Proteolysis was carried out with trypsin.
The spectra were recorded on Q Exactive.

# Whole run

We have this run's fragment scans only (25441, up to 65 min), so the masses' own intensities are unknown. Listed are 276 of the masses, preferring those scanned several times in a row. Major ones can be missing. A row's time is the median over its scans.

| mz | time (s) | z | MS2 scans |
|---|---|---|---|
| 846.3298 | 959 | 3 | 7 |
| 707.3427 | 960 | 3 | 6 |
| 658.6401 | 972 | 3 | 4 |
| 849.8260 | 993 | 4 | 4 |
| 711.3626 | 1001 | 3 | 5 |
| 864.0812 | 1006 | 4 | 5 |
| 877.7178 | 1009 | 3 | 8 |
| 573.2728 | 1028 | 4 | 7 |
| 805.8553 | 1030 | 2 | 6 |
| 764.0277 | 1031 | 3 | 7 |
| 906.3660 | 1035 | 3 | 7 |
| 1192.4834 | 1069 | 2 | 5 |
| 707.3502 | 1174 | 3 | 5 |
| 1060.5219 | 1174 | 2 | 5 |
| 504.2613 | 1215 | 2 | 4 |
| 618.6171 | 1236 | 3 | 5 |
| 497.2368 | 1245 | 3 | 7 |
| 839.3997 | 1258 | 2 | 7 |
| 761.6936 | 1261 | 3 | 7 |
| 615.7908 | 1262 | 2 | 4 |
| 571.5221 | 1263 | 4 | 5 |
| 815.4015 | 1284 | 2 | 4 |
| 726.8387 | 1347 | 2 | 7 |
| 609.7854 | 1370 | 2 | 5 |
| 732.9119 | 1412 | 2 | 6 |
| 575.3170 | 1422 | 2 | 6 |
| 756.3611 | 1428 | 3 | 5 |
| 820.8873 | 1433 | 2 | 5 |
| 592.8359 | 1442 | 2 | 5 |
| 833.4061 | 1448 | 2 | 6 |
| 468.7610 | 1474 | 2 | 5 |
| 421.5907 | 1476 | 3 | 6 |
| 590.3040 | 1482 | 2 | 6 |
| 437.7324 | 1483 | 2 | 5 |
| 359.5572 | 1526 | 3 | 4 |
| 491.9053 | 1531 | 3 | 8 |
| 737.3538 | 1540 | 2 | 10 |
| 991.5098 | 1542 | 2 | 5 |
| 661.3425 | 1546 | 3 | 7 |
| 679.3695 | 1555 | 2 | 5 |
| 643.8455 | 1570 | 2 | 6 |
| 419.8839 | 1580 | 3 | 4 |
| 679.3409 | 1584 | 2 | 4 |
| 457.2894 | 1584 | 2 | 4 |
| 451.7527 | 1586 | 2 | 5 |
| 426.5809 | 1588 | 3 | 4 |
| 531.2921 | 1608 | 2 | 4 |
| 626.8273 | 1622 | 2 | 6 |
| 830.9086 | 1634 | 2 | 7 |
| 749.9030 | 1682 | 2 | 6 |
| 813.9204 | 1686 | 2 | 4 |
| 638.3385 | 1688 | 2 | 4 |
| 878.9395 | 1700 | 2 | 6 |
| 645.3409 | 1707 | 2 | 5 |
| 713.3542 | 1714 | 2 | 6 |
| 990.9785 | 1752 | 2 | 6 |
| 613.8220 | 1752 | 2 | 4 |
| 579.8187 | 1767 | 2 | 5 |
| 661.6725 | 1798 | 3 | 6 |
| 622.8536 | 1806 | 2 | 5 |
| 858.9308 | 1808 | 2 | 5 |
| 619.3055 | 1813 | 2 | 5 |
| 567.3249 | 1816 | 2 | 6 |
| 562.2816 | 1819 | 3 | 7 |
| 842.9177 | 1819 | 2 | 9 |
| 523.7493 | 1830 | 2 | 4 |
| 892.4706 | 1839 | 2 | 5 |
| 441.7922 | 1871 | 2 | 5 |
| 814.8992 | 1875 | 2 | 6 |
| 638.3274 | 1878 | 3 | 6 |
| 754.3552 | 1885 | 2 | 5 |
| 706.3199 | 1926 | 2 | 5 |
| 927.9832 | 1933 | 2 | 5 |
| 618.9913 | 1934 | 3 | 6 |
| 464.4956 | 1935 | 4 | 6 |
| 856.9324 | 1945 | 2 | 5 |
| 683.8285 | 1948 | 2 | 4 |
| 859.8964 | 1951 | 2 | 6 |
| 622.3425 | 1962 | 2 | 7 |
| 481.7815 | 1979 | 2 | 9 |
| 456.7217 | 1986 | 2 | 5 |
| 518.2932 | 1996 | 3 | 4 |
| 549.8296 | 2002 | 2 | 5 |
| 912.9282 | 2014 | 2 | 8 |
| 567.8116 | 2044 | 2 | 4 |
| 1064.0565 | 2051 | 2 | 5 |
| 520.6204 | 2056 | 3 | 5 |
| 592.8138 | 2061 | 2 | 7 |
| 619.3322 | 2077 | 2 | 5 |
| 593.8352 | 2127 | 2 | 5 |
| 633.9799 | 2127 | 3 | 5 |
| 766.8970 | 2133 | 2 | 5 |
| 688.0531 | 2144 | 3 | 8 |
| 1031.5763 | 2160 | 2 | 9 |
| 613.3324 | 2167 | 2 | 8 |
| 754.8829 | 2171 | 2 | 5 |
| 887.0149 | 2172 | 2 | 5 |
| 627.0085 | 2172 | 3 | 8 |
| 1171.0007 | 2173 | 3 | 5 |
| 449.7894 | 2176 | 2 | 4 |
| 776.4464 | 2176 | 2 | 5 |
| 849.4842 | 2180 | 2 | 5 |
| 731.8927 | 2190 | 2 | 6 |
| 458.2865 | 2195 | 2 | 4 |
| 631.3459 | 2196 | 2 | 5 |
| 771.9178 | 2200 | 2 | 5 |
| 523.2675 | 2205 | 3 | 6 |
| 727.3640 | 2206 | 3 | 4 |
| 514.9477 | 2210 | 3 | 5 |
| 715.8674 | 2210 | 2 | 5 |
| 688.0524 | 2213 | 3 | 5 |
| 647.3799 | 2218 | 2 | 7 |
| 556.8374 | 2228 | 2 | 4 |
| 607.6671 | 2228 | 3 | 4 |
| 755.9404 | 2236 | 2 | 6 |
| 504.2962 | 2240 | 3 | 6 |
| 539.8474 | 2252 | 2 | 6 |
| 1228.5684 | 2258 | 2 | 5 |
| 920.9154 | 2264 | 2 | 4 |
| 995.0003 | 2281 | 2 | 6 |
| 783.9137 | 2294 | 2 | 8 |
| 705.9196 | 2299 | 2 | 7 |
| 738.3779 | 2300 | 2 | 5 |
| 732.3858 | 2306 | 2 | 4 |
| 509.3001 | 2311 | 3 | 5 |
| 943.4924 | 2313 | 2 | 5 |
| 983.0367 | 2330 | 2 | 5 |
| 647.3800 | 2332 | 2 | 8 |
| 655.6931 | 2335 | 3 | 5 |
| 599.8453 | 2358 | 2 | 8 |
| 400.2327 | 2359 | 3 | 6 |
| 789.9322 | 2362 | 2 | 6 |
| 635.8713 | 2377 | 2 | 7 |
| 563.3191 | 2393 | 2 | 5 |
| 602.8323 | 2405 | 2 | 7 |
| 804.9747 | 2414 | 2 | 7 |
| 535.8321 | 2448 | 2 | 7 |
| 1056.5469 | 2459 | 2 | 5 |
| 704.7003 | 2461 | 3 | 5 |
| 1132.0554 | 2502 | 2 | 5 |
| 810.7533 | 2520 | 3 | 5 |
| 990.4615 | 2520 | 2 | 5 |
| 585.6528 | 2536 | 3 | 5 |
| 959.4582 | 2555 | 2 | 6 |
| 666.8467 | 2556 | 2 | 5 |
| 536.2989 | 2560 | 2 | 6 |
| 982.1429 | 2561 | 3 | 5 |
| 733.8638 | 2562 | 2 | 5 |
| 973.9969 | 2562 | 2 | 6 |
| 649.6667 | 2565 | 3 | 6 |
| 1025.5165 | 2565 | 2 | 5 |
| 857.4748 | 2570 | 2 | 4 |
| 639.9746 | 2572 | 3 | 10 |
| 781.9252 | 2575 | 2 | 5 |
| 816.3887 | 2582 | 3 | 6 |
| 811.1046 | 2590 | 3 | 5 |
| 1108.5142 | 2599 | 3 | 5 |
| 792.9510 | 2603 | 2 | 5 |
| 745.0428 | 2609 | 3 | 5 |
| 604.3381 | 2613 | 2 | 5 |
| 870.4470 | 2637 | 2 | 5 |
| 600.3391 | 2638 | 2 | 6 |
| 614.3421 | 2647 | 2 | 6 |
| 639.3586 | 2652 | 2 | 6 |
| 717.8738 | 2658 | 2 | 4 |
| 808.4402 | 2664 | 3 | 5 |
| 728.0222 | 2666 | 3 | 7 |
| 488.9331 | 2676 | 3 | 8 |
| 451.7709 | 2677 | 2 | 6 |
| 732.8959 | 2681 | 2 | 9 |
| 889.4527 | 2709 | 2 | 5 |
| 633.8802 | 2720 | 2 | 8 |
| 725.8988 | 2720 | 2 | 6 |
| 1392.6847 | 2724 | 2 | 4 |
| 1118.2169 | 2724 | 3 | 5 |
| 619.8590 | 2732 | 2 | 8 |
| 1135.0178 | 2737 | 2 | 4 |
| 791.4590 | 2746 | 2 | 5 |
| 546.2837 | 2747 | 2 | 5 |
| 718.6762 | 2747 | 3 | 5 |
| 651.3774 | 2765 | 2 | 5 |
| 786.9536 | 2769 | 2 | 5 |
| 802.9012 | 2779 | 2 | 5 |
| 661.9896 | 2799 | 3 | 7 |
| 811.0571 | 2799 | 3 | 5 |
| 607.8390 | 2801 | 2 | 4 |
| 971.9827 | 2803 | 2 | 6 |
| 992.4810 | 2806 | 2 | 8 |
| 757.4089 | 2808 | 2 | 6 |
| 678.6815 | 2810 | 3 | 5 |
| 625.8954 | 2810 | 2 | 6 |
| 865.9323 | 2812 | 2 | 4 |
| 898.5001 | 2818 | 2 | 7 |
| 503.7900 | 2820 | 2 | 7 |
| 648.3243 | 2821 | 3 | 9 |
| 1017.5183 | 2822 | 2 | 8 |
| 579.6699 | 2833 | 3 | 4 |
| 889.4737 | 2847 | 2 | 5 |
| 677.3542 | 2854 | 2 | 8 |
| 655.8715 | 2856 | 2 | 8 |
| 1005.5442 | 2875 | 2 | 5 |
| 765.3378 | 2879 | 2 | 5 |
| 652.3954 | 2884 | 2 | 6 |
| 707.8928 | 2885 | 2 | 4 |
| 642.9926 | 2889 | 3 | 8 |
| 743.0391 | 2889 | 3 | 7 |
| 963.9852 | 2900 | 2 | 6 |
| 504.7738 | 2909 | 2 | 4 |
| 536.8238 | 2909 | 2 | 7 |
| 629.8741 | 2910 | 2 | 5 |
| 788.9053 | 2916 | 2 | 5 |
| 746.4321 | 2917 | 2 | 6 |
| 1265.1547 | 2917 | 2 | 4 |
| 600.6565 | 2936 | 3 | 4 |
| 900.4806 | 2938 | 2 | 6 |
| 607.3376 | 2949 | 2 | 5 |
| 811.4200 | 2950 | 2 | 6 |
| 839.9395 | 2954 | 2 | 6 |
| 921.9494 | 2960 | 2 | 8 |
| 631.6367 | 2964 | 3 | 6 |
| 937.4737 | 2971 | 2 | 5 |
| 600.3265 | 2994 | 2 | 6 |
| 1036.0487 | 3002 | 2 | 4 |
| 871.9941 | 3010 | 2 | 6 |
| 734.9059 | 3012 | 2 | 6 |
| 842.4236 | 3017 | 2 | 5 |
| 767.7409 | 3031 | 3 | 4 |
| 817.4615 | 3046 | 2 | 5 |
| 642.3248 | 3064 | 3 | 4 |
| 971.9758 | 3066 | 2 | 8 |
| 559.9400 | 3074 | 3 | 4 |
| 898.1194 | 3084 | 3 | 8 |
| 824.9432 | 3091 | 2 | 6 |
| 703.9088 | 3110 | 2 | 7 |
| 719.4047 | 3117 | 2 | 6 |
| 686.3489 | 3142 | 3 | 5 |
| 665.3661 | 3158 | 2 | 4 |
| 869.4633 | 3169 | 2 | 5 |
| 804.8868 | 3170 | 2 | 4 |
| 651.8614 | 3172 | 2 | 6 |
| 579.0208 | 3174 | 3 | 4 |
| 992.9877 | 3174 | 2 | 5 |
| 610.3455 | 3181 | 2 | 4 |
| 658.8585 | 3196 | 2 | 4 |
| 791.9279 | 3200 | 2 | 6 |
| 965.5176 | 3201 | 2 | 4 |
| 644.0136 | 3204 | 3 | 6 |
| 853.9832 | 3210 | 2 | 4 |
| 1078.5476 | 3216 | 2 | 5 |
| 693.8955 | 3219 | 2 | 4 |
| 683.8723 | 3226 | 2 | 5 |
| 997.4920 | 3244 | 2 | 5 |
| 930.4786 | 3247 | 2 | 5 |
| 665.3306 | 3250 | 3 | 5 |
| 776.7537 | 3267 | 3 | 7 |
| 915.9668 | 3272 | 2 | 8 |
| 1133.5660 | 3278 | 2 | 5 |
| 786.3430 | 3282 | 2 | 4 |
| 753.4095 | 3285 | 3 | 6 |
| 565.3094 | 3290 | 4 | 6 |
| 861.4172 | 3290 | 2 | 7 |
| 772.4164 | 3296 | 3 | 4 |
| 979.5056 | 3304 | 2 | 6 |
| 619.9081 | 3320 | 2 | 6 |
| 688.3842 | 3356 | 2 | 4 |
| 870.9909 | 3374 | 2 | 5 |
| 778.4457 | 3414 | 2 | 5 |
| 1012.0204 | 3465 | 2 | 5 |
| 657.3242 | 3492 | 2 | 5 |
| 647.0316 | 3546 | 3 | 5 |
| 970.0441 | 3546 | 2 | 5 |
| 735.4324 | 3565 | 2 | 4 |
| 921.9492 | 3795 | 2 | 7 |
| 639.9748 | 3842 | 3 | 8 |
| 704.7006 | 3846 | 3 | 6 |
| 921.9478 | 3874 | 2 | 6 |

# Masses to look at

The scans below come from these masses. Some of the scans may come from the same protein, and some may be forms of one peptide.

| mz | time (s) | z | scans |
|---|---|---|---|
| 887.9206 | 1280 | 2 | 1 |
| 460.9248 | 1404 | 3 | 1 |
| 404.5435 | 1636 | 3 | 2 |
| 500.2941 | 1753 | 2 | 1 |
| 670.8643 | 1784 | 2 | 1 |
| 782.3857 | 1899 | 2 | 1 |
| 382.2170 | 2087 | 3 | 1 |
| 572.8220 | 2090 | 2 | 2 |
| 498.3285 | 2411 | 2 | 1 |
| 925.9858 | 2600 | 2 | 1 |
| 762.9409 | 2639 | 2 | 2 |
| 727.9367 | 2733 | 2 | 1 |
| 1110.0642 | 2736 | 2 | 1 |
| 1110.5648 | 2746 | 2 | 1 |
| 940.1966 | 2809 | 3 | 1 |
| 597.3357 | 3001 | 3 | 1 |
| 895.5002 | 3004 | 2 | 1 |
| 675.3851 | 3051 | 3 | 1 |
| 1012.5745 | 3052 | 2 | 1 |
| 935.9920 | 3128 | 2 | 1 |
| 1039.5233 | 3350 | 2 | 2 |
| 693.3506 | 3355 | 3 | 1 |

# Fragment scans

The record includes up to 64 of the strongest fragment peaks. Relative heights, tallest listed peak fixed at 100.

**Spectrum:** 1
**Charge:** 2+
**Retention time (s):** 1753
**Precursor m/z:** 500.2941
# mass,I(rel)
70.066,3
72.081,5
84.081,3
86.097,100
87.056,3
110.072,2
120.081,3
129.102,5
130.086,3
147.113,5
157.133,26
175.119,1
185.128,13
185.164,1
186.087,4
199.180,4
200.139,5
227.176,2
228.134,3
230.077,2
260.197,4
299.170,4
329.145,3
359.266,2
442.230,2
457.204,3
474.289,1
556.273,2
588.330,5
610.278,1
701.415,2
Peak identities:
mz,ion
72.081,Imm-V
84.081,Imm-K-NH3
86.097,Imm-L/I
87.056,Imm-N
129.102,y1-H2O
130.086,y1-NH3
147.113,y1
157.133,a2
185.128,b2
186.087,internal AN
200.139,internal NI-CO
228.134,internal NI
230.077,internal ND
260.197,y2
299.170,b3
329.145,internal NDV
359.266,y3
442.230,internal INDV
457.204,internal NIND
474.289,y4
588.330,y5
701.415,y6
Candidates, best first: {"IANINDVLK": 0.99}

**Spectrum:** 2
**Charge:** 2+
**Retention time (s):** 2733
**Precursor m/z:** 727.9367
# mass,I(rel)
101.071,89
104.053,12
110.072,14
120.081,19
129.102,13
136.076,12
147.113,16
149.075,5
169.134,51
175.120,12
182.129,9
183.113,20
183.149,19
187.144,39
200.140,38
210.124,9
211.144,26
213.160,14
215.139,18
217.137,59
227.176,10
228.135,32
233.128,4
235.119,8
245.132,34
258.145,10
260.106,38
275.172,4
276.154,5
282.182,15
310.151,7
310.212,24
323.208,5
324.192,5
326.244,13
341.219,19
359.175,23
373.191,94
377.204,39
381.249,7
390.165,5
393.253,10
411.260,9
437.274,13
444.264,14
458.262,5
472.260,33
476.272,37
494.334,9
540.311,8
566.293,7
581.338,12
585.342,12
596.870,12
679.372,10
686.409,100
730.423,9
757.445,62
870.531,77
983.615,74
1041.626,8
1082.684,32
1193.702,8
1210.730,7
Peak identities: no assignments
Candidates, best first: not identified

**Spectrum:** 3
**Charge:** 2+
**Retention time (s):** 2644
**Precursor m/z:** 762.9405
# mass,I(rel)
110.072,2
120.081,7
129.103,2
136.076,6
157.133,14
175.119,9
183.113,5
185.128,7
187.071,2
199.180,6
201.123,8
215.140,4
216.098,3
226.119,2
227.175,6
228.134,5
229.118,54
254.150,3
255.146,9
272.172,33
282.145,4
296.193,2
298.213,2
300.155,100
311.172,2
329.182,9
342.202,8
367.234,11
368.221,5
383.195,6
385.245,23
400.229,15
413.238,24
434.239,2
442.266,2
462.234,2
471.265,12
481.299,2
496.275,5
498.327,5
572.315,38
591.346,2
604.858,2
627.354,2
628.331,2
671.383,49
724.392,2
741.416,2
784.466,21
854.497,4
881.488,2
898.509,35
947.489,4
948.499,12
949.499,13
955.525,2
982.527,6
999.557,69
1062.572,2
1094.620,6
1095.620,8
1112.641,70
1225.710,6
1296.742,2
Peak identities:
mz,ion
157.133,internal AI-CO
175.119,y1
185.128,internal AI
187.071,internal DA
199.180,internal IL-CO
201.123,a2
215.140,internal LT
216.098,internal TN
226.119,internal QP
227.175,internal IL
228.134,internal NL
229.118,b2
255.146,y2-NH3
272.172,y2
282.145,b3-H2O
298.213,internal AIL
300.155,b3
311.172,internal LTN-H2O
329.182,internal LTN
385.245,a4
400.229,y3
413.238,b4
442.266,internal ILTN
471.265,y4
572.315,y5
604.858,y11-NH3(2+)
671.383,y6
724.392,b7-NH3
741.416,b7
784.466,y7
854.497,b8
881.488,y8-NH3
898.509,y8
982.527,y9-NH3
999.557,y9
1094.620,y10-H2O
1095.620,y10-NH3
1112.641,y10
Candidates, best first: {"LDAILTNLVTAQPR": 0.99}

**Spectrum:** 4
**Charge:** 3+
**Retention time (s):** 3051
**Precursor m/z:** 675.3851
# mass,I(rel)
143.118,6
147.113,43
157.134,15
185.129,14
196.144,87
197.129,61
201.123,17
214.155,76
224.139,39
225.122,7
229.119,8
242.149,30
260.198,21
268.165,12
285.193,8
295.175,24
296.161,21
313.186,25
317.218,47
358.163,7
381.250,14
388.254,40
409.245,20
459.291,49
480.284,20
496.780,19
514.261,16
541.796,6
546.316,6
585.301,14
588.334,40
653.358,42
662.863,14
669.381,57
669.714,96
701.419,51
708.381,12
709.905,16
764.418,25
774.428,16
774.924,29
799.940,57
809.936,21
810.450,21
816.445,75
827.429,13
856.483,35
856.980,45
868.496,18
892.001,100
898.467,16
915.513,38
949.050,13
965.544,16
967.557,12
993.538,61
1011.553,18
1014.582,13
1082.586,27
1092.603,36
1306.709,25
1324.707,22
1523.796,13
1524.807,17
Peak identities:
mz,ion
147.113,y1
157.134,internal LA-CO
185.129,internal LA
201.123,internal EV-CO
214.155,a2
224.139,b2-H2O
225.122,b2-NH3
229.119,internal EV
242.149,b2
260.198,y2
285.193,a3
295.175,b3-H2O
296.161,b3-NH3
313.186,b3
317.218,y3
358.163,internal DLE
388.254,y4
409.245,b4-NH3
459.291,y5
480.284,b5-NH3
496.780,b9-H2O(2+)
514.261,internal IRDE
546.316,b10-H2O(2+)
588.334,y6
653.358,b12-H2O(2+)
669.381,prec-H2O(3+)
669.714,prec-NH3(3+)
701.419,y7
709.905,b13-H2O(2+)
764.418,y14(2+)
774.428,b14-H2O(2+)
799.940,y15(2+)
809.936,b15-H2O(2+)
816.445,y8
856.483,y16(2+)
856.980,y16(2+) 13C
892.001,y17(2+)
915.513,y9
993.538,b9-NH3
1014.582,y10
1092.603,b10-NH3
1306.709,b12-NH3
Candidates, best first: {"QLALAIRDEVVDLEAAGIK": 0.99}

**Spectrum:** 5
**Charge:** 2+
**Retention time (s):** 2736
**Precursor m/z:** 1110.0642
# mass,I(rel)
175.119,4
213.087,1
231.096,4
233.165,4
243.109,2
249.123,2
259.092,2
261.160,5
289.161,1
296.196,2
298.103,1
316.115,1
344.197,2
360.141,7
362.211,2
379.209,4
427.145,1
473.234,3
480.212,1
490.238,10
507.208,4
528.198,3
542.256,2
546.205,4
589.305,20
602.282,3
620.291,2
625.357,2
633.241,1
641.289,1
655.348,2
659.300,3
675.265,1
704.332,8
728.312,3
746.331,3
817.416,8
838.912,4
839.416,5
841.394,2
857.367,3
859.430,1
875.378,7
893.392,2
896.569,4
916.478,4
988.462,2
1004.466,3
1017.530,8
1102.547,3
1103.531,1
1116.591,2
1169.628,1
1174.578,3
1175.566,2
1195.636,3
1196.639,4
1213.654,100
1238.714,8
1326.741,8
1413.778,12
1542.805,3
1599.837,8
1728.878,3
Peak identities:
mz,ion
175.119,y1
213.087,internal TE-H2O
231.096,internal TE
233.165,a2
249.123,internal FT
259.092,internal EE
261.160,b2
289.161,y2
298.103,internal EEG-H2O
316.115,internal EEG
344.197,b3-H2O
360.141,internal TEE
362.211,b3
473.234,b4-H2O
490.238,y4
507.208,internal FTEE
589.305,y5
602.282,b5-H2O
620.291,b5
625.357,internal PVTVLD
659.300,b6-H2O
704.332,y6
817.416,y7
875.378,b8-H2O
893.392,b8
916.478,y8
988.462,b9-H2O
1017.530,y9
1103.531,b10
1116.591,y10
1195.636,y11-H2O
1196.639,y11-NH3
1213.654,y11
1326.741,y12
1413.778,y13
1542.805,y14
1599.837,y15
1728.878,y16
Candidates, best first: {"IFTEEGESIPVTVLDVSNNR": 0.99}

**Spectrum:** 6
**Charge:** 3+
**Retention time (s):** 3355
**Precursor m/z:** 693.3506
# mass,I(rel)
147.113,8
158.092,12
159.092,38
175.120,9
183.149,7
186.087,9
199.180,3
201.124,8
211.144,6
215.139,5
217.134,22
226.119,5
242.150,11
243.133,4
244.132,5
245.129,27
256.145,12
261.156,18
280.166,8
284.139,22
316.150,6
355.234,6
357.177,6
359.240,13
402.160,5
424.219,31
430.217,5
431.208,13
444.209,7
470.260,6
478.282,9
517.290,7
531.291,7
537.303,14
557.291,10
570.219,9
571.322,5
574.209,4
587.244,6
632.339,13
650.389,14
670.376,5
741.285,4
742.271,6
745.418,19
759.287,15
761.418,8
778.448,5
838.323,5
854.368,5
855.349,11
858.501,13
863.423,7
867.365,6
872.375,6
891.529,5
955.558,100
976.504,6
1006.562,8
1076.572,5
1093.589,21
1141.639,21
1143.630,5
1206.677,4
Peak identities:
mz,ion
147.113,y1
158.092,a2
186.087,b2
244.132,y2-NH3
261.156,y2
316.150,internal ISD
355.234,internal LQL
357.177,internal DLQ
402.160,b4
424.219,y3
444.209,internal SDLQ
470.260,internal DLQL
537.303,y4
570.219,b6-NH3
587.244,b6
650.389,y5
741.285,b8-H2O
742.271,b8-NH3
759.287,b8
761.418,y6-NH3
778.448,y6
854.368,b9-H2O
855.349,b9-NH3
872.375,b9
891.529,y7
1006.562,y8
1076.572,y9-NH3
1093.589,y9
1206.677,y10
Candidates, best first: {"NATDNAGDLISDLQLIYNK": 0.99}
Probable co-eluting peptide: FPWPLLTGDALR/2 at m/z 693.38, with y1 175.120, b2 245.129, y3 359.240, b3 431.208, y5 531.291, y6 632.339, y7 745.418, y8 858.501, y9 955.558, y10 1141.639

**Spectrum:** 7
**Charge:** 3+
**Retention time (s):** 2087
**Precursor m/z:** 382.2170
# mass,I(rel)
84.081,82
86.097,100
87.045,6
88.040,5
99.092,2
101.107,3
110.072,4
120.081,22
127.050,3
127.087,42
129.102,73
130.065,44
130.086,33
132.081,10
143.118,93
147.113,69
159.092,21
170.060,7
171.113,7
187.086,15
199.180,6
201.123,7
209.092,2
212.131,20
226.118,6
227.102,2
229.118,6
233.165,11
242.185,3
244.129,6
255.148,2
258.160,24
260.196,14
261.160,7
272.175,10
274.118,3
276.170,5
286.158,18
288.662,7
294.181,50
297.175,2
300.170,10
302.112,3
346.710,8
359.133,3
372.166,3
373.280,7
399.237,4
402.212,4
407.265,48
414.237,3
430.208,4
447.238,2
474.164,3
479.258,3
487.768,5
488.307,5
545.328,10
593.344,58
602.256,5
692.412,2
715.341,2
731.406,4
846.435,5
Peak identities:
mz,ion
84.081,Imm-K-NH3
86.097,Imm-L/I
88.040,Imm-D
101.107,Imm-K
129.102,y1-H2O
130.086,y1-NH3
143.118,a2
147.113,y1
159.092,Imm-W
171.113,b2
242.185,y2-H2O
260.196,y2
359.133,internal DWG
373.280,y3
414.237,b4
430.208,internal KDW
474.164,internal DWGD
479.258,y8-NH3(2+)
487.768,y8(2+)
488.307,y4
545.328,y5
731.406,y6
846.435,y7
Candidates, best first: {"GIKDWGDLIK": 0.99}

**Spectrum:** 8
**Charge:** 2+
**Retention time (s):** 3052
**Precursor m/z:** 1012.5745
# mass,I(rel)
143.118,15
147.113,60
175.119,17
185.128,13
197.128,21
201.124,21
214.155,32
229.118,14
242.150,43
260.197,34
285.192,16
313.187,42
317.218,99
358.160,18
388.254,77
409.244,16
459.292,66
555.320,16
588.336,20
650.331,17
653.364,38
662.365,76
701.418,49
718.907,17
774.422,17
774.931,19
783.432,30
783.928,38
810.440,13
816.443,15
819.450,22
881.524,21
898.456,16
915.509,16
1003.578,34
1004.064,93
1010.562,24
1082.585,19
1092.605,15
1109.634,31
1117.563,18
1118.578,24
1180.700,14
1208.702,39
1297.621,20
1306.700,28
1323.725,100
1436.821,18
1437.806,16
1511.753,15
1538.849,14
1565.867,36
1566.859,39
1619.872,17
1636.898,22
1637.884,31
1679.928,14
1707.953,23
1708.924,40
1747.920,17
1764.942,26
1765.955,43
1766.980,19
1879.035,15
The same neutral mass as scan 4, in a different charge state and at about the same time. The peaks in common include that scan's y2, y3, y4, y5, y6, y7, y8 and y9.
Peak identities:
mz,ion
147.113,y1
185.128,internal LA
201.124,internal EV-CO
214.155,a2
229.118,internal EV
242.150,b2
260.197,y2
285.192,a3
313.187,b3
317.218,y3
358.160,internal DLE
388.254,y4
409.244,b4-NH3
459.292,y5
555.320,b10(2+)
588.336,y6
653.364,b12-H2O(2+)
662.365,b12(2+)
701.418,y7
718.907,b13(2+)
774.422,b14-H2O(2+)
783.432,b14(2+)
783.928,b14(2+) 13C
810.440,b15-NH3(2+)
816.443,y8
881.524,b8
915.509,y9
1003.578,prec-H2O(2+)
1004.064,prec-NH3(2+)
1010.562,b9
1092.605,b10-NH3
1109.634,b10
1180.700,a11
1208.702,b11
1306.700,b12-NH3
1323.725,b12
1436.821,b13
1565.867,b14
1566.859,b14 13C
1619.872,b15-NH3
1636.898,b15
1747.920,b17-NH3
1764.942,b17
1765.955,y17-NH3
1879.035,y18-NH3
Candidates, best first: {"QLALAIRDEVVDLEAAGIK": 0.99}

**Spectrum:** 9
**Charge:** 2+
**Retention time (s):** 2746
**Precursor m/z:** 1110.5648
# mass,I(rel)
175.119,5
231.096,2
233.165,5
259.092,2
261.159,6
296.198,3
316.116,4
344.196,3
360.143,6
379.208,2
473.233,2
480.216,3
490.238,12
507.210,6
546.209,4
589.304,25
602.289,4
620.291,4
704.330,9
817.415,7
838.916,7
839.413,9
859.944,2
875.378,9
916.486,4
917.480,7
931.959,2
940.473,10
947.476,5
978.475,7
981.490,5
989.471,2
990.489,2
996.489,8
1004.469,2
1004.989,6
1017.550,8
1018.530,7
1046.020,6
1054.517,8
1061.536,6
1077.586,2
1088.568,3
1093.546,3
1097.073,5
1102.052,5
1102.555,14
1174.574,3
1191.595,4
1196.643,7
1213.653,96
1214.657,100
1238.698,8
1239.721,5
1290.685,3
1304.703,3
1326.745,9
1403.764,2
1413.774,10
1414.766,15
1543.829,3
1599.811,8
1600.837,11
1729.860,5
Peak identities:
mz,ion
175.119,y1
231.096,internal TE
233.165,a2
259.092,internal EE
261.159,b2
316.116,internal EEG
344.196,b3-H2O
473.233,b4-H2O
490.238,y4
507.210,internal FTEE
589.304,y5
602.289,b5-H2O
620.291,b5
704.330,y6
817.415,y7
875.378,b8-H2O
916.486,y8
1196.643,y11-NH3
1213.653,y11
1214.657,y11 13C
1326.745,y12
1413.774,y13
1414.766,y13 13C
1599.811,y15
1729.860,b16
Candidates, best first: {"IFTEEGESIPVTVLDVSNNR as its M+1 isotope": 0.99}

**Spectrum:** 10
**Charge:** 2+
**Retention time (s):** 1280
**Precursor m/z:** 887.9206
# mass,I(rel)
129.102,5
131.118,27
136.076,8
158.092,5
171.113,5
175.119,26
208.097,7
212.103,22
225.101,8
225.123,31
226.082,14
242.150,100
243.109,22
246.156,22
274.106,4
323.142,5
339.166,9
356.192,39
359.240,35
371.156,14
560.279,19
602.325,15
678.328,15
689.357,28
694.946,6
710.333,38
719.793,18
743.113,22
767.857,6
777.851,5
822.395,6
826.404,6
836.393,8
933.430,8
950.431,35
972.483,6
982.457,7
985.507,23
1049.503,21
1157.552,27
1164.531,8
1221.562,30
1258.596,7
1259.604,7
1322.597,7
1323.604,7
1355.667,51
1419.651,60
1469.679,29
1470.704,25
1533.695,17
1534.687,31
Peak identities:
mz,ion
158.092,y1-NH3
175.119,y1
212.103,internal NP
225.123,b2-NH3
242.150,b2
243.109,internal QN
246.156,y2
339.166,b3-NH3
356.192,b3
359.240,y3
371.156,internal PTGD
602.325,y5
678.328,y13-CH4SO(2+)
689.357,y6
710.333,y13(2+)
836.393,y7
950.431,y8
985.507,y9-CH4SO
1049.503,y9
1157.552,y11-CH4SO
1164.531,y10
1221.562,y11
1258.596,y12-CH4SO
1259.604,y12-CH4SO 13C
1322.597,y12
1323.604,y12 13C
1419.651,y13
1533.695,y14
1534.687,y14 13C
Candidates, best first: {"IQNPTGDVNM[Oxidation]SQDLAR": 0.99}

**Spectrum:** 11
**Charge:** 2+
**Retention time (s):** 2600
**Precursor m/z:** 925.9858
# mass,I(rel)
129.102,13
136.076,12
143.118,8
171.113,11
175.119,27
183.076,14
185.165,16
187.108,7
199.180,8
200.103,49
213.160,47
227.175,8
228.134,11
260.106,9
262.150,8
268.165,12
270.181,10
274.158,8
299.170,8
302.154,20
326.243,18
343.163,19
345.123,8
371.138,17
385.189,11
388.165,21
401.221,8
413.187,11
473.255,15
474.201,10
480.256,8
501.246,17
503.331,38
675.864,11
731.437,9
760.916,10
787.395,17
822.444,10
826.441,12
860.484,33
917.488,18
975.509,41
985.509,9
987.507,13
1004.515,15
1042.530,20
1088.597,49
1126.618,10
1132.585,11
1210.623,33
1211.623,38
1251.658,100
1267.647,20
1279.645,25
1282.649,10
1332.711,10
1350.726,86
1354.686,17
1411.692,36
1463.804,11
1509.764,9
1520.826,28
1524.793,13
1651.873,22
Peak identities:
mz,ion
136.076,Imm-Y
143.118,internal GI-CO
171.113,internal GI
175.119,y1
183.076,b2-NH3
185.165,internal IV-CO
200.103,b2
213.160,internal IV
260.106,internal QM
262.150,y2
270.181,internal GIV
302.154,internal MGI
371.138,b4-NH3
388.165,b4
401.221,internal MGIV
473.255,a5
501.246,b5
503.331,y4
675.864,y11(2+)
731.437,y6
760.916,y13(2+)
826.441,y14(2+)
860.484,y7
975.509,y8
1088.597,y9
1251.658,y10
1332.711,y11-H2O
1350.726,y11
1463.804,y12
1520.826,y13
1651.873,y14
Candidates, best first: {"AQMGIVYIDEIDKISR": 0.99}

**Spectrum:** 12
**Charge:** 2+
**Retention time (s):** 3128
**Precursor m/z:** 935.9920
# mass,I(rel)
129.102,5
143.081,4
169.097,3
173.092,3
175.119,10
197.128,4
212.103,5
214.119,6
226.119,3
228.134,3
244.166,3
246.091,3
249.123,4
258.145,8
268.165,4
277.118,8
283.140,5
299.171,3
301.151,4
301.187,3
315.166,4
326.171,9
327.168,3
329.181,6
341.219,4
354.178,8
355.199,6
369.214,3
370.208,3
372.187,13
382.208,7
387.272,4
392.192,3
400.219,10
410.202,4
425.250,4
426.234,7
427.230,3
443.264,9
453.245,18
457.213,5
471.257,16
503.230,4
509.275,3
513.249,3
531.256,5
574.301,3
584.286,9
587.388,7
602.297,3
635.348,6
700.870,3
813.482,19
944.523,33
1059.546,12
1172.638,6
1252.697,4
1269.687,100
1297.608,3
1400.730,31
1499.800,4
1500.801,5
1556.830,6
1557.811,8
Peak identities:
mz,ion
143.081,b2
173.092,internal AT
175.119,y1
214.119,b3
258.145,internal TGV
301.151,internal AATG
315.166,b4
326.171,internal PLD
329.181,internal ATGV
354.178,b5-H2O
372.187,b5
387.272,y3
443.264,a6
453.245,b6-H2O
457.213,internal MPLD
471.257,b6
574.301,a7
584.286,b7-H2O
587.388,y5
602.297,b7
635.348,y11(2+)
700.870,y12(2+)
813.482,y7
944.523,y8
1059.546,y9
1172.638,y10
1269.687,y11
1400.730,y12
1499.800,y13
1500.801,y13 13C
1556.830,y14
Candidates, best first: {"AAATGVMPLDMPESILVR": 0.99}

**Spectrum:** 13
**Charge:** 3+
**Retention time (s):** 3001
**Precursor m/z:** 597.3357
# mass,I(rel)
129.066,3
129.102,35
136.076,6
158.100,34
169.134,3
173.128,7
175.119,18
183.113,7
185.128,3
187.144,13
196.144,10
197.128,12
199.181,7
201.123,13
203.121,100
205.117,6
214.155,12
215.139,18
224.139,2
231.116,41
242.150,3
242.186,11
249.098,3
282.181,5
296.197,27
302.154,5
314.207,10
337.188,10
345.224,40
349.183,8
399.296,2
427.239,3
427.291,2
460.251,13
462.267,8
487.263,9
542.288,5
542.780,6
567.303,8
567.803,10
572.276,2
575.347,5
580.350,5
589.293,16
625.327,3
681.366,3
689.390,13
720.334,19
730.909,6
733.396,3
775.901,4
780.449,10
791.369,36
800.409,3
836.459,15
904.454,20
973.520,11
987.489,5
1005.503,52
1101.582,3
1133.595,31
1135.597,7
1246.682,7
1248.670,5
Peak identities:
mz,ion
173.128,internal VT-CO
175.119,y1
183.113,internal VT-H2O
185.128,internal IA
187.144,internal TL-CO
197.128,internal TL-H2O
201.123,internal VT
203.121,a2
215.139,internal TL
231.116,b2
242.186,internal IK
296.197,internal VTL-H2O
314.207,internal VTL
345.224,y3
427.291,internal VTLI
460.251,y4
567.303,y10(2+)
567.803,y10(2+) 13C
589.293,y5
720.334,y6
730.909,y13(2+)
780.449,y14(2+)
791.369,y7
904.454,y8
987.489,y9-H2O
1005.503,y9
1133.595,y10
1246.682,y11
Candidates, best first: {"MVVTLIKTIAMEDGLR": 0.99}

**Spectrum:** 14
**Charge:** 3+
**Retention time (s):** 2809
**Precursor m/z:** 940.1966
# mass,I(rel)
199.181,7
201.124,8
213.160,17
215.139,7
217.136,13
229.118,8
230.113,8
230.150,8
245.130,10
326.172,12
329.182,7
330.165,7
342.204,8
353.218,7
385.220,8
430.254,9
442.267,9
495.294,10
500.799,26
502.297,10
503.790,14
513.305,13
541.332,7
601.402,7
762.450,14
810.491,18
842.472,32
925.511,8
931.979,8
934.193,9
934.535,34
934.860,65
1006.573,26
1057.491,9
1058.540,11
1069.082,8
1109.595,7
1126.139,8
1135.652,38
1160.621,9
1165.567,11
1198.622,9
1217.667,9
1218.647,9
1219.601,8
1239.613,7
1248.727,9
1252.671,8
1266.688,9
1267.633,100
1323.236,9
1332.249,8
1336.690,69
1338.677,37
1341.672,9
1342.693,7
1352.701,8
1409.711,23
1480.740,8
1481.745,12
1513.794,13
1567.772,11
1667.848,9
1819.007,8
Peak identities:
mz,ion
326.172,internal PID
342.204,internal IDI
385.220,b3
500.799,y8(2+)
502.297,b10-NH3(2+)
601.402,y5
810.491,b8
842.472,y15(2+)
934.193,prec-H2O(3+)
934.535,prec-NH3(3+)
1069.082,y20(2+)
1109.595,b21(2+)
1135.652,b11
1248.727,b12
1252.671,y11-NH3
1323.236,y25-NH3(2+)
1819.007,b18
Candidates, best first: {"RVEALIGAPIDIISTGPDRNETIVLR": 0.90}

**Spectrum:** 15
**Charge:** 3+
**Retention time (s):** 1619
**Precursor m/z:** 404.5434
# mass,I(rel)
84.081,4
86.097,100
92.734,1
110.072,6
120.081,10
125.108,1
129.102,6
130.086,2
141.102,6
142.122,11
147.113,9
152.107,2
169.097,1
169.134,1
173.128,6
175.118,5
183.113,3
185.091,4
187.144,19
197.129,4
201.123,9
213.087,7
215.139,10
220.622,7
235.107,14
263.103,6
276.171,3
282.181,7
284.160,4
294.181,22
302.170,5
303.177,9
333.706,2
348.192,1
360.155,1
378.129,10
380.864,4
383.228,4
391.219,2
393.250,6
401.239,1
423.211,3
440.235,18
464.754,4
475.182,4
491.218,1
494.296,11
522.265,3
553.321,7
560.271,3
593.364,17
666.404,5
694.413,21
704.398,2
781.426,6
Peak identities:
mz,ion
86.097,Imm-L/I
110.072,Imm-H
120.081,Imm-F
141.102,a2
169.097,b2
175.118,y1
185.091,internal PD-CO
213.087,internal PD
220.622,y3(2+)
235.107,internal DF-CO
263.103,internal DF
303.177,y2
333.706,y5(2+)
360.155,internal PDF
378.129,internal DFD
380.864,y9(3+)
391.219,y6(2+)
423.211,y3-NH3
440.235,y3
464.754,y7(2+)
475.182,internal PDFD
522.265,y8(2+)
553.321,y4
666.404,y5
781.426,y6
Candidates, best first: {"APDFDLIHQR": 0.99}

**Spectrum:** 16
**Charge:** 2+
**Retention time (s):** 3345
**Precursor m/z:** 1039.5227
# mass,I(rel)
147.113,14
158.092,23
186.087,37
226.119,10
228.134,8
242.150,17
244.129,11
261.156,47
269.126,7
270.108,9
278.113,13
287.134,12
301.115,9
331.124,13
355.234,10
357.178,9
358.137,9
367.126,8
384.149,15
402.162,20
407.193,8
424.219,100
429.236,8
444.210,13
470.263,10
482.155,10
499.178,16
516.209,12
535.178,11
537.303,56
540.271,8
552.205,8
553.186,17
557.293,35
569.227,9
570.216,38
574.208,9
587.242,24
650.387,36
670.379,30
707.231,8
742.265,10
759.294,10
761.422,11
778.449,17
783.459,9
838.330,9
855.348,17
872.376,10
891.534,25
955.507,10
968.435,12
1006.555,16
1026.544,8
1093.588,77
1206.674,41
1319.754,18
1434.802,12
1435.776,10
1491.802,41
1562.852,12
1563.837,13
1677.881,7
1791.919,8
The same neutral mass as scan 6, at another charge and at about the same time. Shared peaks include that scan's y3, y4, y5, y6, y7, y8, y9 and y10.
Peak identities:
mz,ion
147.113,y1
158.092,a2
186.087,b2
242.150,internal LQ
244.129,y2-NH3
261.156,y2
269.126,b3-H2O
270.108,b3-NH3
278.113,internal YN
287.134,b3
301.115,internal DNA
331.124,internal TDN
355.234,internal LQL
357.178,internal DLQ
358.137,internal DNAG
384.149,b4-H2O
402.162,b4
407.193,y3-NH3
424.219,y3
429.236,internal DLIS
444.210,internal SDLQ
470.263,internal DLQL
499.178,b5-NH3
516.209,b5
537.303,y4
569.227,b6-H2O
570.216,b6-NH3
587.242,b6
650.387,y5
742.265,b8-NH3
759.294,b8
761.422,y6-NH3
778.449,y6
855.348,b9-NH3
872.376,b9
891.534,y7
968.435,b10-NH3
1006.555,y8
1093.588,y9
1206.674,y10
1319.754,y11
1434.802,y12
1491.802,y13
1562.852,y14
1791.919,y16
Candidates, best first: {"NATDNAGDLISDLQLIYNK": 0.99}

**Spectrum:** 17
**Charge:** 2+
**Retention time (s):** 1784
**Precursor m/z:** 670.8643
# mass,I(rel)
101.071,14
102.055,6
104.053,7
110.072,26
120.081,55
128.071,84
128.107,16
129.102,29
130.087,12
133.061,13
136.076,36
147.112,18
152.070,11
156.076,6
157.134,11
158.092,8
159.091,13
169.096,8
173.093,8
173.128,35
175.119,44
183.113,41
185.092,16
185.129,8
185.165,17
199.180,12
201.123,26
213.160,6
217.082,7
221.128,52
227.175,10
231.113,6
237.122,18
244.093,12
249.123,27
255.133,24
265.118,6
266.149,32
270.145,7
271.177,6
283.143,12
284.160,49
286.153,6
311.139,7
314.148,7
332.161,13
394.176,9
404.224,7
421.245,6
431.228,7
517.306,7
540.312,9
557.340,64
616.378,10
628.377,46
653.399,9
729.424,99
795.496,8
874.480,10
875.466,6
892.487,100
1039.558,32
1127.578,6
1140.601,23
Peak identities:
mz,ion
120.081,Imm-F
136.076,Imm-Y
157.134,internal AI-CO
158.092,y1-NH3
169.096,internal AP
173.093,internal TA
173.128,a2
175.119,y1
183.113,b2-H2O
185.129,internal AI
201.123,b2
221.128,internal TF-CO
231.113,internal TF-H2O
237.122,internal YT-CO
249.123,internal TF
265.118,internal YT
270.145,internal TAP
271.177,y2-NH3
283.143,internal FY-CO
284.160,b3-H2O
311.139,internal FY
431.228,b4-H2O
540.312,y5-NH3
557.340,y5
628.377,y6
729.424,y7
874.480,y8-H2O
875.466,y8-NH3
892.487,y8
1039.558,y9
1140.601,y10
Candidates, best first: {"VTTFYTAPTAIR": 0.99}

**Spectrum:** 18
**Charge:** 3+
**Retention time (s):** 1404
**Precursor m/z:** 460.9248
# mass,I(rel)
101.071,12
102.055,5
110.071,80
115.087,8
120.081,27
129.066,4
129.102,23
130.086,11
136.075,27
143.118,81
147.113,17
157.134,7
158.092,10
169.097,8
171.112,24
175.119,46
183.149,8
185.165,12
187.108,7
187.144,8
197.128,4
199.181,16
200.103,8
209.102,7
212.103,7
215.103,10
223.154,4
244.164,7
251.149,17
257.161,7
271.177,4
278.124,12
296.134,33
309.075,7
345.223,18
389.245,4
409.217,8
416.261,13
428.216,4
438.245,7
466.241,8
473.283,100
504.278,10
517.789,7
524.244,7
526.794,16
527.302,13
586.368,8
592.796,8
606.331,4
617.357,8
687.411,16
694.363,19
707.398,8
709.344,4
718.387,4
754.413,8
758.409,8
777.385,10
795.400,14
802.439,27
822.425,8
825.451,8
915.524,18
Peak identities:
mz,ion
101.071,internal GA-CO
110.071,Imm-H
129.066,internal GA
143.118,a2
158.092,y1-NH3
169.097,internal VS-H2O
171.112,b2
175.119,y1
187.108,internal VS
200.103,internal GAA
209.102,internal AH
223.154,internal HL-CO
251.149,internal HL
257.161,y2-NH3
278.124,internal SAH-H2O
296.134,internal SAH
345.223,y3
409.217,internal SAHL
416.261,y4
438.245,a5
466.241,b5
473.283,y5
517.789,y10-H2O(2+)
526.794,y10(2+)
586.368,y6
687.411,y7
777.385,b8-H2O
795.400,b8
802.439,y8
915.524,y9
Candidates, best first: {"AVSAHLDTIGAAVR": 0.99}

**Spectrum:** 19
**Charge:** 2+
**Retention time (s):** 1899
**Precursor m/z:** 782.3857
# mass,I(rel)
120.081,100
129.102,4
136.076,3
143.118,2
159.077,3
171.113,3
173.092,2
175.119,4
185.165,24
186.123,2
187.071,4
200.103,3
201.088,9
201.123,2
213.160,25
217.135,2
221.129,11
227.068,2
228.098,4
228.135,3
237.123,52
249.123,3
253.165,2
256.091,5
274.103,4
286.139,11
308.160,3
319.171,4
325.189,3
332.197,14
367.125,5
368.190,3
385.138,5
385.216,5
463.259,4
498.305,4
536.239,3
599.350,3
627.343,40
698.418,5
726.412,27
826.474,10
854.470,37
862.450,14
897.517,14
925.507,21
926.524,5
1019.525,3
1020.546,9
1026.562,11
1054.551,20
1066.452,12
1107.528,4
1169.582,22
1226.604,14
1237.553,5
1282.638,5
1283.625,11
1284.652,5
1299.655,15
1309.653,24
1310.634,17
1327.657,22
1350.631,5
Peak identities:
mz,ion
120.081,Imm-F
159.077,internal GT
173.092,internal AE-CO
200.103,internal QA
201.088,internal AE
221.129,internal TF-CO
228.135,internal VQ
237.123,y2
249.123,internal TF
253.165,b2-NH3
256.091,internal DGT-H2O
274.103,internal DGT
368.190,b3-NH3
385.216,b3
463.259,b8(2+)
498.305,b4
599.350,a5
627.343,b5
698.418,a6
726.412,b6
826.474,a7
854.470,b7
897.517,a8
925.507,b8
1026.562,a9
1054.551,b9
1066.452,y10
1169.582,b10
1226.604,b11
1299.655,a12
1309.653,b12-H2O
1310.634,b12-NH3
1327.657,b12
Candidates, best first: {"LRDLEVQAEDGTFA": 0.99}

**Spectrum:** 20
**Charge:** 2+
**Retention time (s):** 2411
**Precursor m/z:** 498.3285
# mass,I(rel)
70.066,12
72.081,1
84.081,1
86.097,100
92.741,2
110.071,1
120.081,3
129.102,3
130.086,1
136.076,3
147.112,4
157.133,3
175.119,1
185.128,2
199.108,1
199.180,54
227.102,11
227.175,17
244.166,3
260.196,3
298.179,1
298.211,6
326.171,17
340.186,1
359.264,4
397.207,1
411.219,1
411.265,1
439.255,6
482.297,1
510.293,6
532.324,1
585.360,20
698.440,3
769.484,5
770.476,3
Peak identities:
mz,ion
70.066,Imm-P
72.081,Imm-V
84.081,Imm-K-NH3
86.097,Imm-L/I
129.102,y1-H2O
130.086,y1-NH3
147.112,y1
157.133,internal IA-CO
185.128,internal IA
199.108,internal PE-CO
199.180,a2
227.102,internal PE
227.175,b2
260.196,y2
298.211,b3
326.171,internal PEV
340.186,internal LPE
359.264,y3
439.255,internal LPEV
585.360,y5
698.440,y6
769.484,y7
Candidates, best first: {"LIALPEVIK": 0.99}

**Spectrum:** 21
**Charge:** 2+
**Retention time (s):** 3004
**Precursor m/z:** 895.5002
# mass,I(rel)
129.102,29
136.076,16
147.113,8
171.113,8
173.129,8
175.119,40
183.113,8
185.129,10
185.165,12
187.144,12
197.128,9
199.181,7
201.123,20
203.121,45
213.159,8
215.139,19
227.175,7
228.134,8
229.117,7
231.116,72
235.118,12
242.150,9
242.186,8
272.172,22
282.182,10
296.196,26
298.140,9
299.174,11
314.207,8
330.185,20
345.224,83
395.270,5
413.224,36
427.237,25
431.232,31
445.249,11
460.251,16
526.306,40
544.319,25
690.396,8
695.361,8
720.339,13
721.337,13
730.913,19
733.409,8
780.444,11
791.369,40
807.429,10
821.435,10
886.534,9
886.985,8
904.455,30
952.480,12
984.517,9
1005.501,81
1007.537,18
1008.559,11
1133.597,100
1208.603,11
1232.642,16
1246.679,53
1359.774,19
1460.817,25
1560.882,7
Same neutral mass as scan 13, in a different charge state and at about the same time. The peaks in common include that scan's y6, y7, y8, y9, y10, y11, y13(2+) and y14(2+).
Peak identities:
mz,ion
171.113,internal GL
173.129,internal VT-CO
175.119,y1
183.113,internal VT-H2O
185.129,internal IA
187.144,internal TL-CO
197.128,internal TL-H2O
199.181,internal LI-CO
201.123,internal VT
203.121,a2
215.139,internal TL
227.175,internal LI
231.116,b2
242.186,internal IK
296.196,internal VTL-H2O
314.207,internal VTL
330.185,b3
345.224,y3
413.224,b4-H2O
431.232,b4
460.251,y4
526.306,b5-H2O
544.319,b5
720.339,y6
730.913,y13(2+)
780.444,y14(2+)
791.369,y7
886.534,b8
886.985,prec-NH3(2+)
904.455,y8
1005.501,y9
1133.597,y10
1246.679,y11
1359.774,y12
1460.817,y13
Candidates, best first: {"MVVTLIKTIAMEDGLR": 0.99}

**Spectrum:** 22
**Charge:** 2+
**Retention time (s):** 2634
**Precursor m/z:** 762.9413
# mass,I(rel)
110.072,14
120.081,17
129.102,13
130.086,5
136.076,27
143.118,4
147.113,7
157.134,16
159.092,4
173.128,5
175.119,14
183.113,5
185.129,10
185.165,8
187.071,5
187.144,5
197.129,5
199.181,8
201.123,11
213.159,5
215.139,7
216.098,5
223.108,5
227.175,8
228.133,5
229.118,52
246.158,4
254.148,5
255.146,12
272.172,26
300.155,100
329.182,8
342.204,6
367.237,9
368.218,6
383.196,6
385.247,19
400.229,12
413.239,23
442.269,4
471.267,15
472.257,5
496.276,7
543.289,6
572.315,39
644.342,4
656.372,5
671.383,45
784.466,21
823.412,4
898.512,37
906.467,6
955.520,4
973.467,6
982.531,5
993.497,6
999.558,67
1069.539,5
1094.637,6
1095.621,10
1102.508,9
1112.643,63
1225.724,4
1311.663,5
The same precursor as scan 3 and at about the same time. Recurring here: scan 3's y3, y4, y5, y6, y7, y8, y9 and y10.
Peak identities:
mz,ion
157.134,internal AI-CO
175.119,y1
185.129,internal AI
185.165,internal LV-CO
187.071,internal DA
187.144,internal LT-CO
197.129,internal LT-H2O
199.181,internal IL-CO
201.123,a2
213.159,internal LV
215.139,internal LT
216.098,internal TN
227.175,internal IL
228.133,internal NL
229.118,b2
255.146,y2-NH3
272.172,y2
300.155,b3
329.182,internal LTN
385.247,a4
400.229,y3
413.239,b4
442.269,internal ILTN
471.267,y4
572.315,y5
671.383,y6
784.466,y7
898.512,y8
982.531,y9-NH3
999.558,y9
1094.637,y10-H2O
1095.621,y10-NH3
1112.643,y10
1225.724,y11
Candidates, best first: {"LDAILTNLVTAQPR": 0.99}

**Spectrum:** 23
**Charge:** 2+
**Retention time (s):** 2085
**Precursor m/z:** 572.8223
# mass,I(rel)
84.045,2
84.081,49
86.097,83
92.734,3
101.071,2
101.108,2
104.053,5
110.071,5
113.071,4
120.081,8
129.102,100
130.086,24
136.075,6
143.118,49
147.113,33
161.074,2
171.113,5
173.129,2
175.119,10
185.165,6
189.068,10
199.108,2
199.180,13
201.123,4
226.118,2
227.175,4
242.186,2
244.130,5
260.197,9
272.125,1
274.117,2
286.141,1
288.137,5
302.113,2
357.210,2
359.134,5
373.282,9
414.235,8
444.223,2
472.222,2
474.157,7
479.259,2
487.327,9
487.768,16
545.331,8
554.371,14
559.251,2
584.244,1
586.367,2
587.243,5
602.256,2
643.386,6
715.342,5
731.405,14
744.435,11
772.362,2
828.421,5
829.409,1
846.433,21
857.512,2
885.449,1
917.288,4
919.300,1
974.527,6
Same neutral mass as scan 7, in a different charge state and at about the same time. Recurring here: that scan's b4, y1, y2, y3, y5, y6, y7 and y8(2+).
Peak identities:
mz,ion
84.081,Imm-K-NH3
86.097,Imm-L/I
101.108,Imm-K
129.102,y1-H2O
130.086,y1-NH3
143.118,a2
147.113,y1
171.113,b2
199.180,internal LI-CO
227.175,internal LI
242.186,y2-H2O
244.130,internal KD
260.197,y2
274.117,internal DW-CO
286.141,internal GDL
302.113,internal DW
357.210,internal IKD
359.134,internal DWG
373.282,y3
414.235,b4
472.222,internal WGDL
479.259,y8-NH3(2+)
487.768,y8(2+)
545.331,y5
731.405,y6
772.362,b7
828.421,y7-H2O
829.409,y7-NH3
846.433,y7
885.449,b8
974.527,y8
Candidates, best first: {"GIKDWGDLIK": 0.99}
Probable co-eluting peptide: GMVLTGGGALLR/2 at m/z 572.83, with y1 175.119, b2 189.068, b3 288.137, y6 586.367, y7 643.386, y8 744.435

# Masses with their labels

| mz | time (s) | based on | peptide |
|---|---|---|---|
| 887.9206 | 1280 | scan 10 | IQNPTGDVNM[Oxidation]SQDLAR |
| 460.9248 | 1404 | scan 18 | AVSAHLDTIGAAVR |
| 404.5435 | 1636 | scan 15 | APDFDLIHQR |
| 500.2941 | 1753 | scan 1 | IANINDVLK |
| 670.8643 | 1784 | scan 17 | VTTFYTAPTAIR |
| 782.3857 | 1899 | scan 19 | LRDLEVQAEDGTFA |
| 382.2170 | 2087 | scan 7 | GIKDWGDLIK |
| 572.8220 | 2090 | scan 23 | GIKDWGDLIK |
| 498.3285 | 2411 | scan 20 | LIALPEVIK |
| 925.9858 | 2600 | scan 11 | AQMGIVYIDEIDKISR |
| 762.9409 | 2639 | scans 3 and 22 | LDAILTNLVTAQPR |
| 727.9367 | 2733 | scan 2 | unlabelled |
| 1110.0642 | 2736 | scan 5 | IFTEEGESIPVTVLDVSNNR |
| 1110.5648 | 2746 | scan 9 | IFTEEGESIPVTVLDVSNNR as its M+1 isotope |
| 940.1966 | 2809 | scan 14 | RVEALIGAPIDIISTGPDRNETIVLR |
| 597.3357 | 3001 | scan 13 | MVVTLIKTIAMEDGLR |
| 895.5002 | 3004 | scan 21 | MVVTLIKTIAMEDGLR |
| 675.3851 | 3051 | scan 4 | QLALAIRDEVVDLEAAGIK |
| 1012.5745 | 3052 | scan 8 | QLALAIRDEVVDLEAAGIK |
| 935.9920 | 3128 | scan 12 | AAATGVMPLDMPESILVR |
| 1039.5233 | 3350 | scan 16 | NATDNAGDLISDLQLIYNK |
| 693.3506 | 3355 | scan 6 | NATDNAGDLISDLQLIYNK |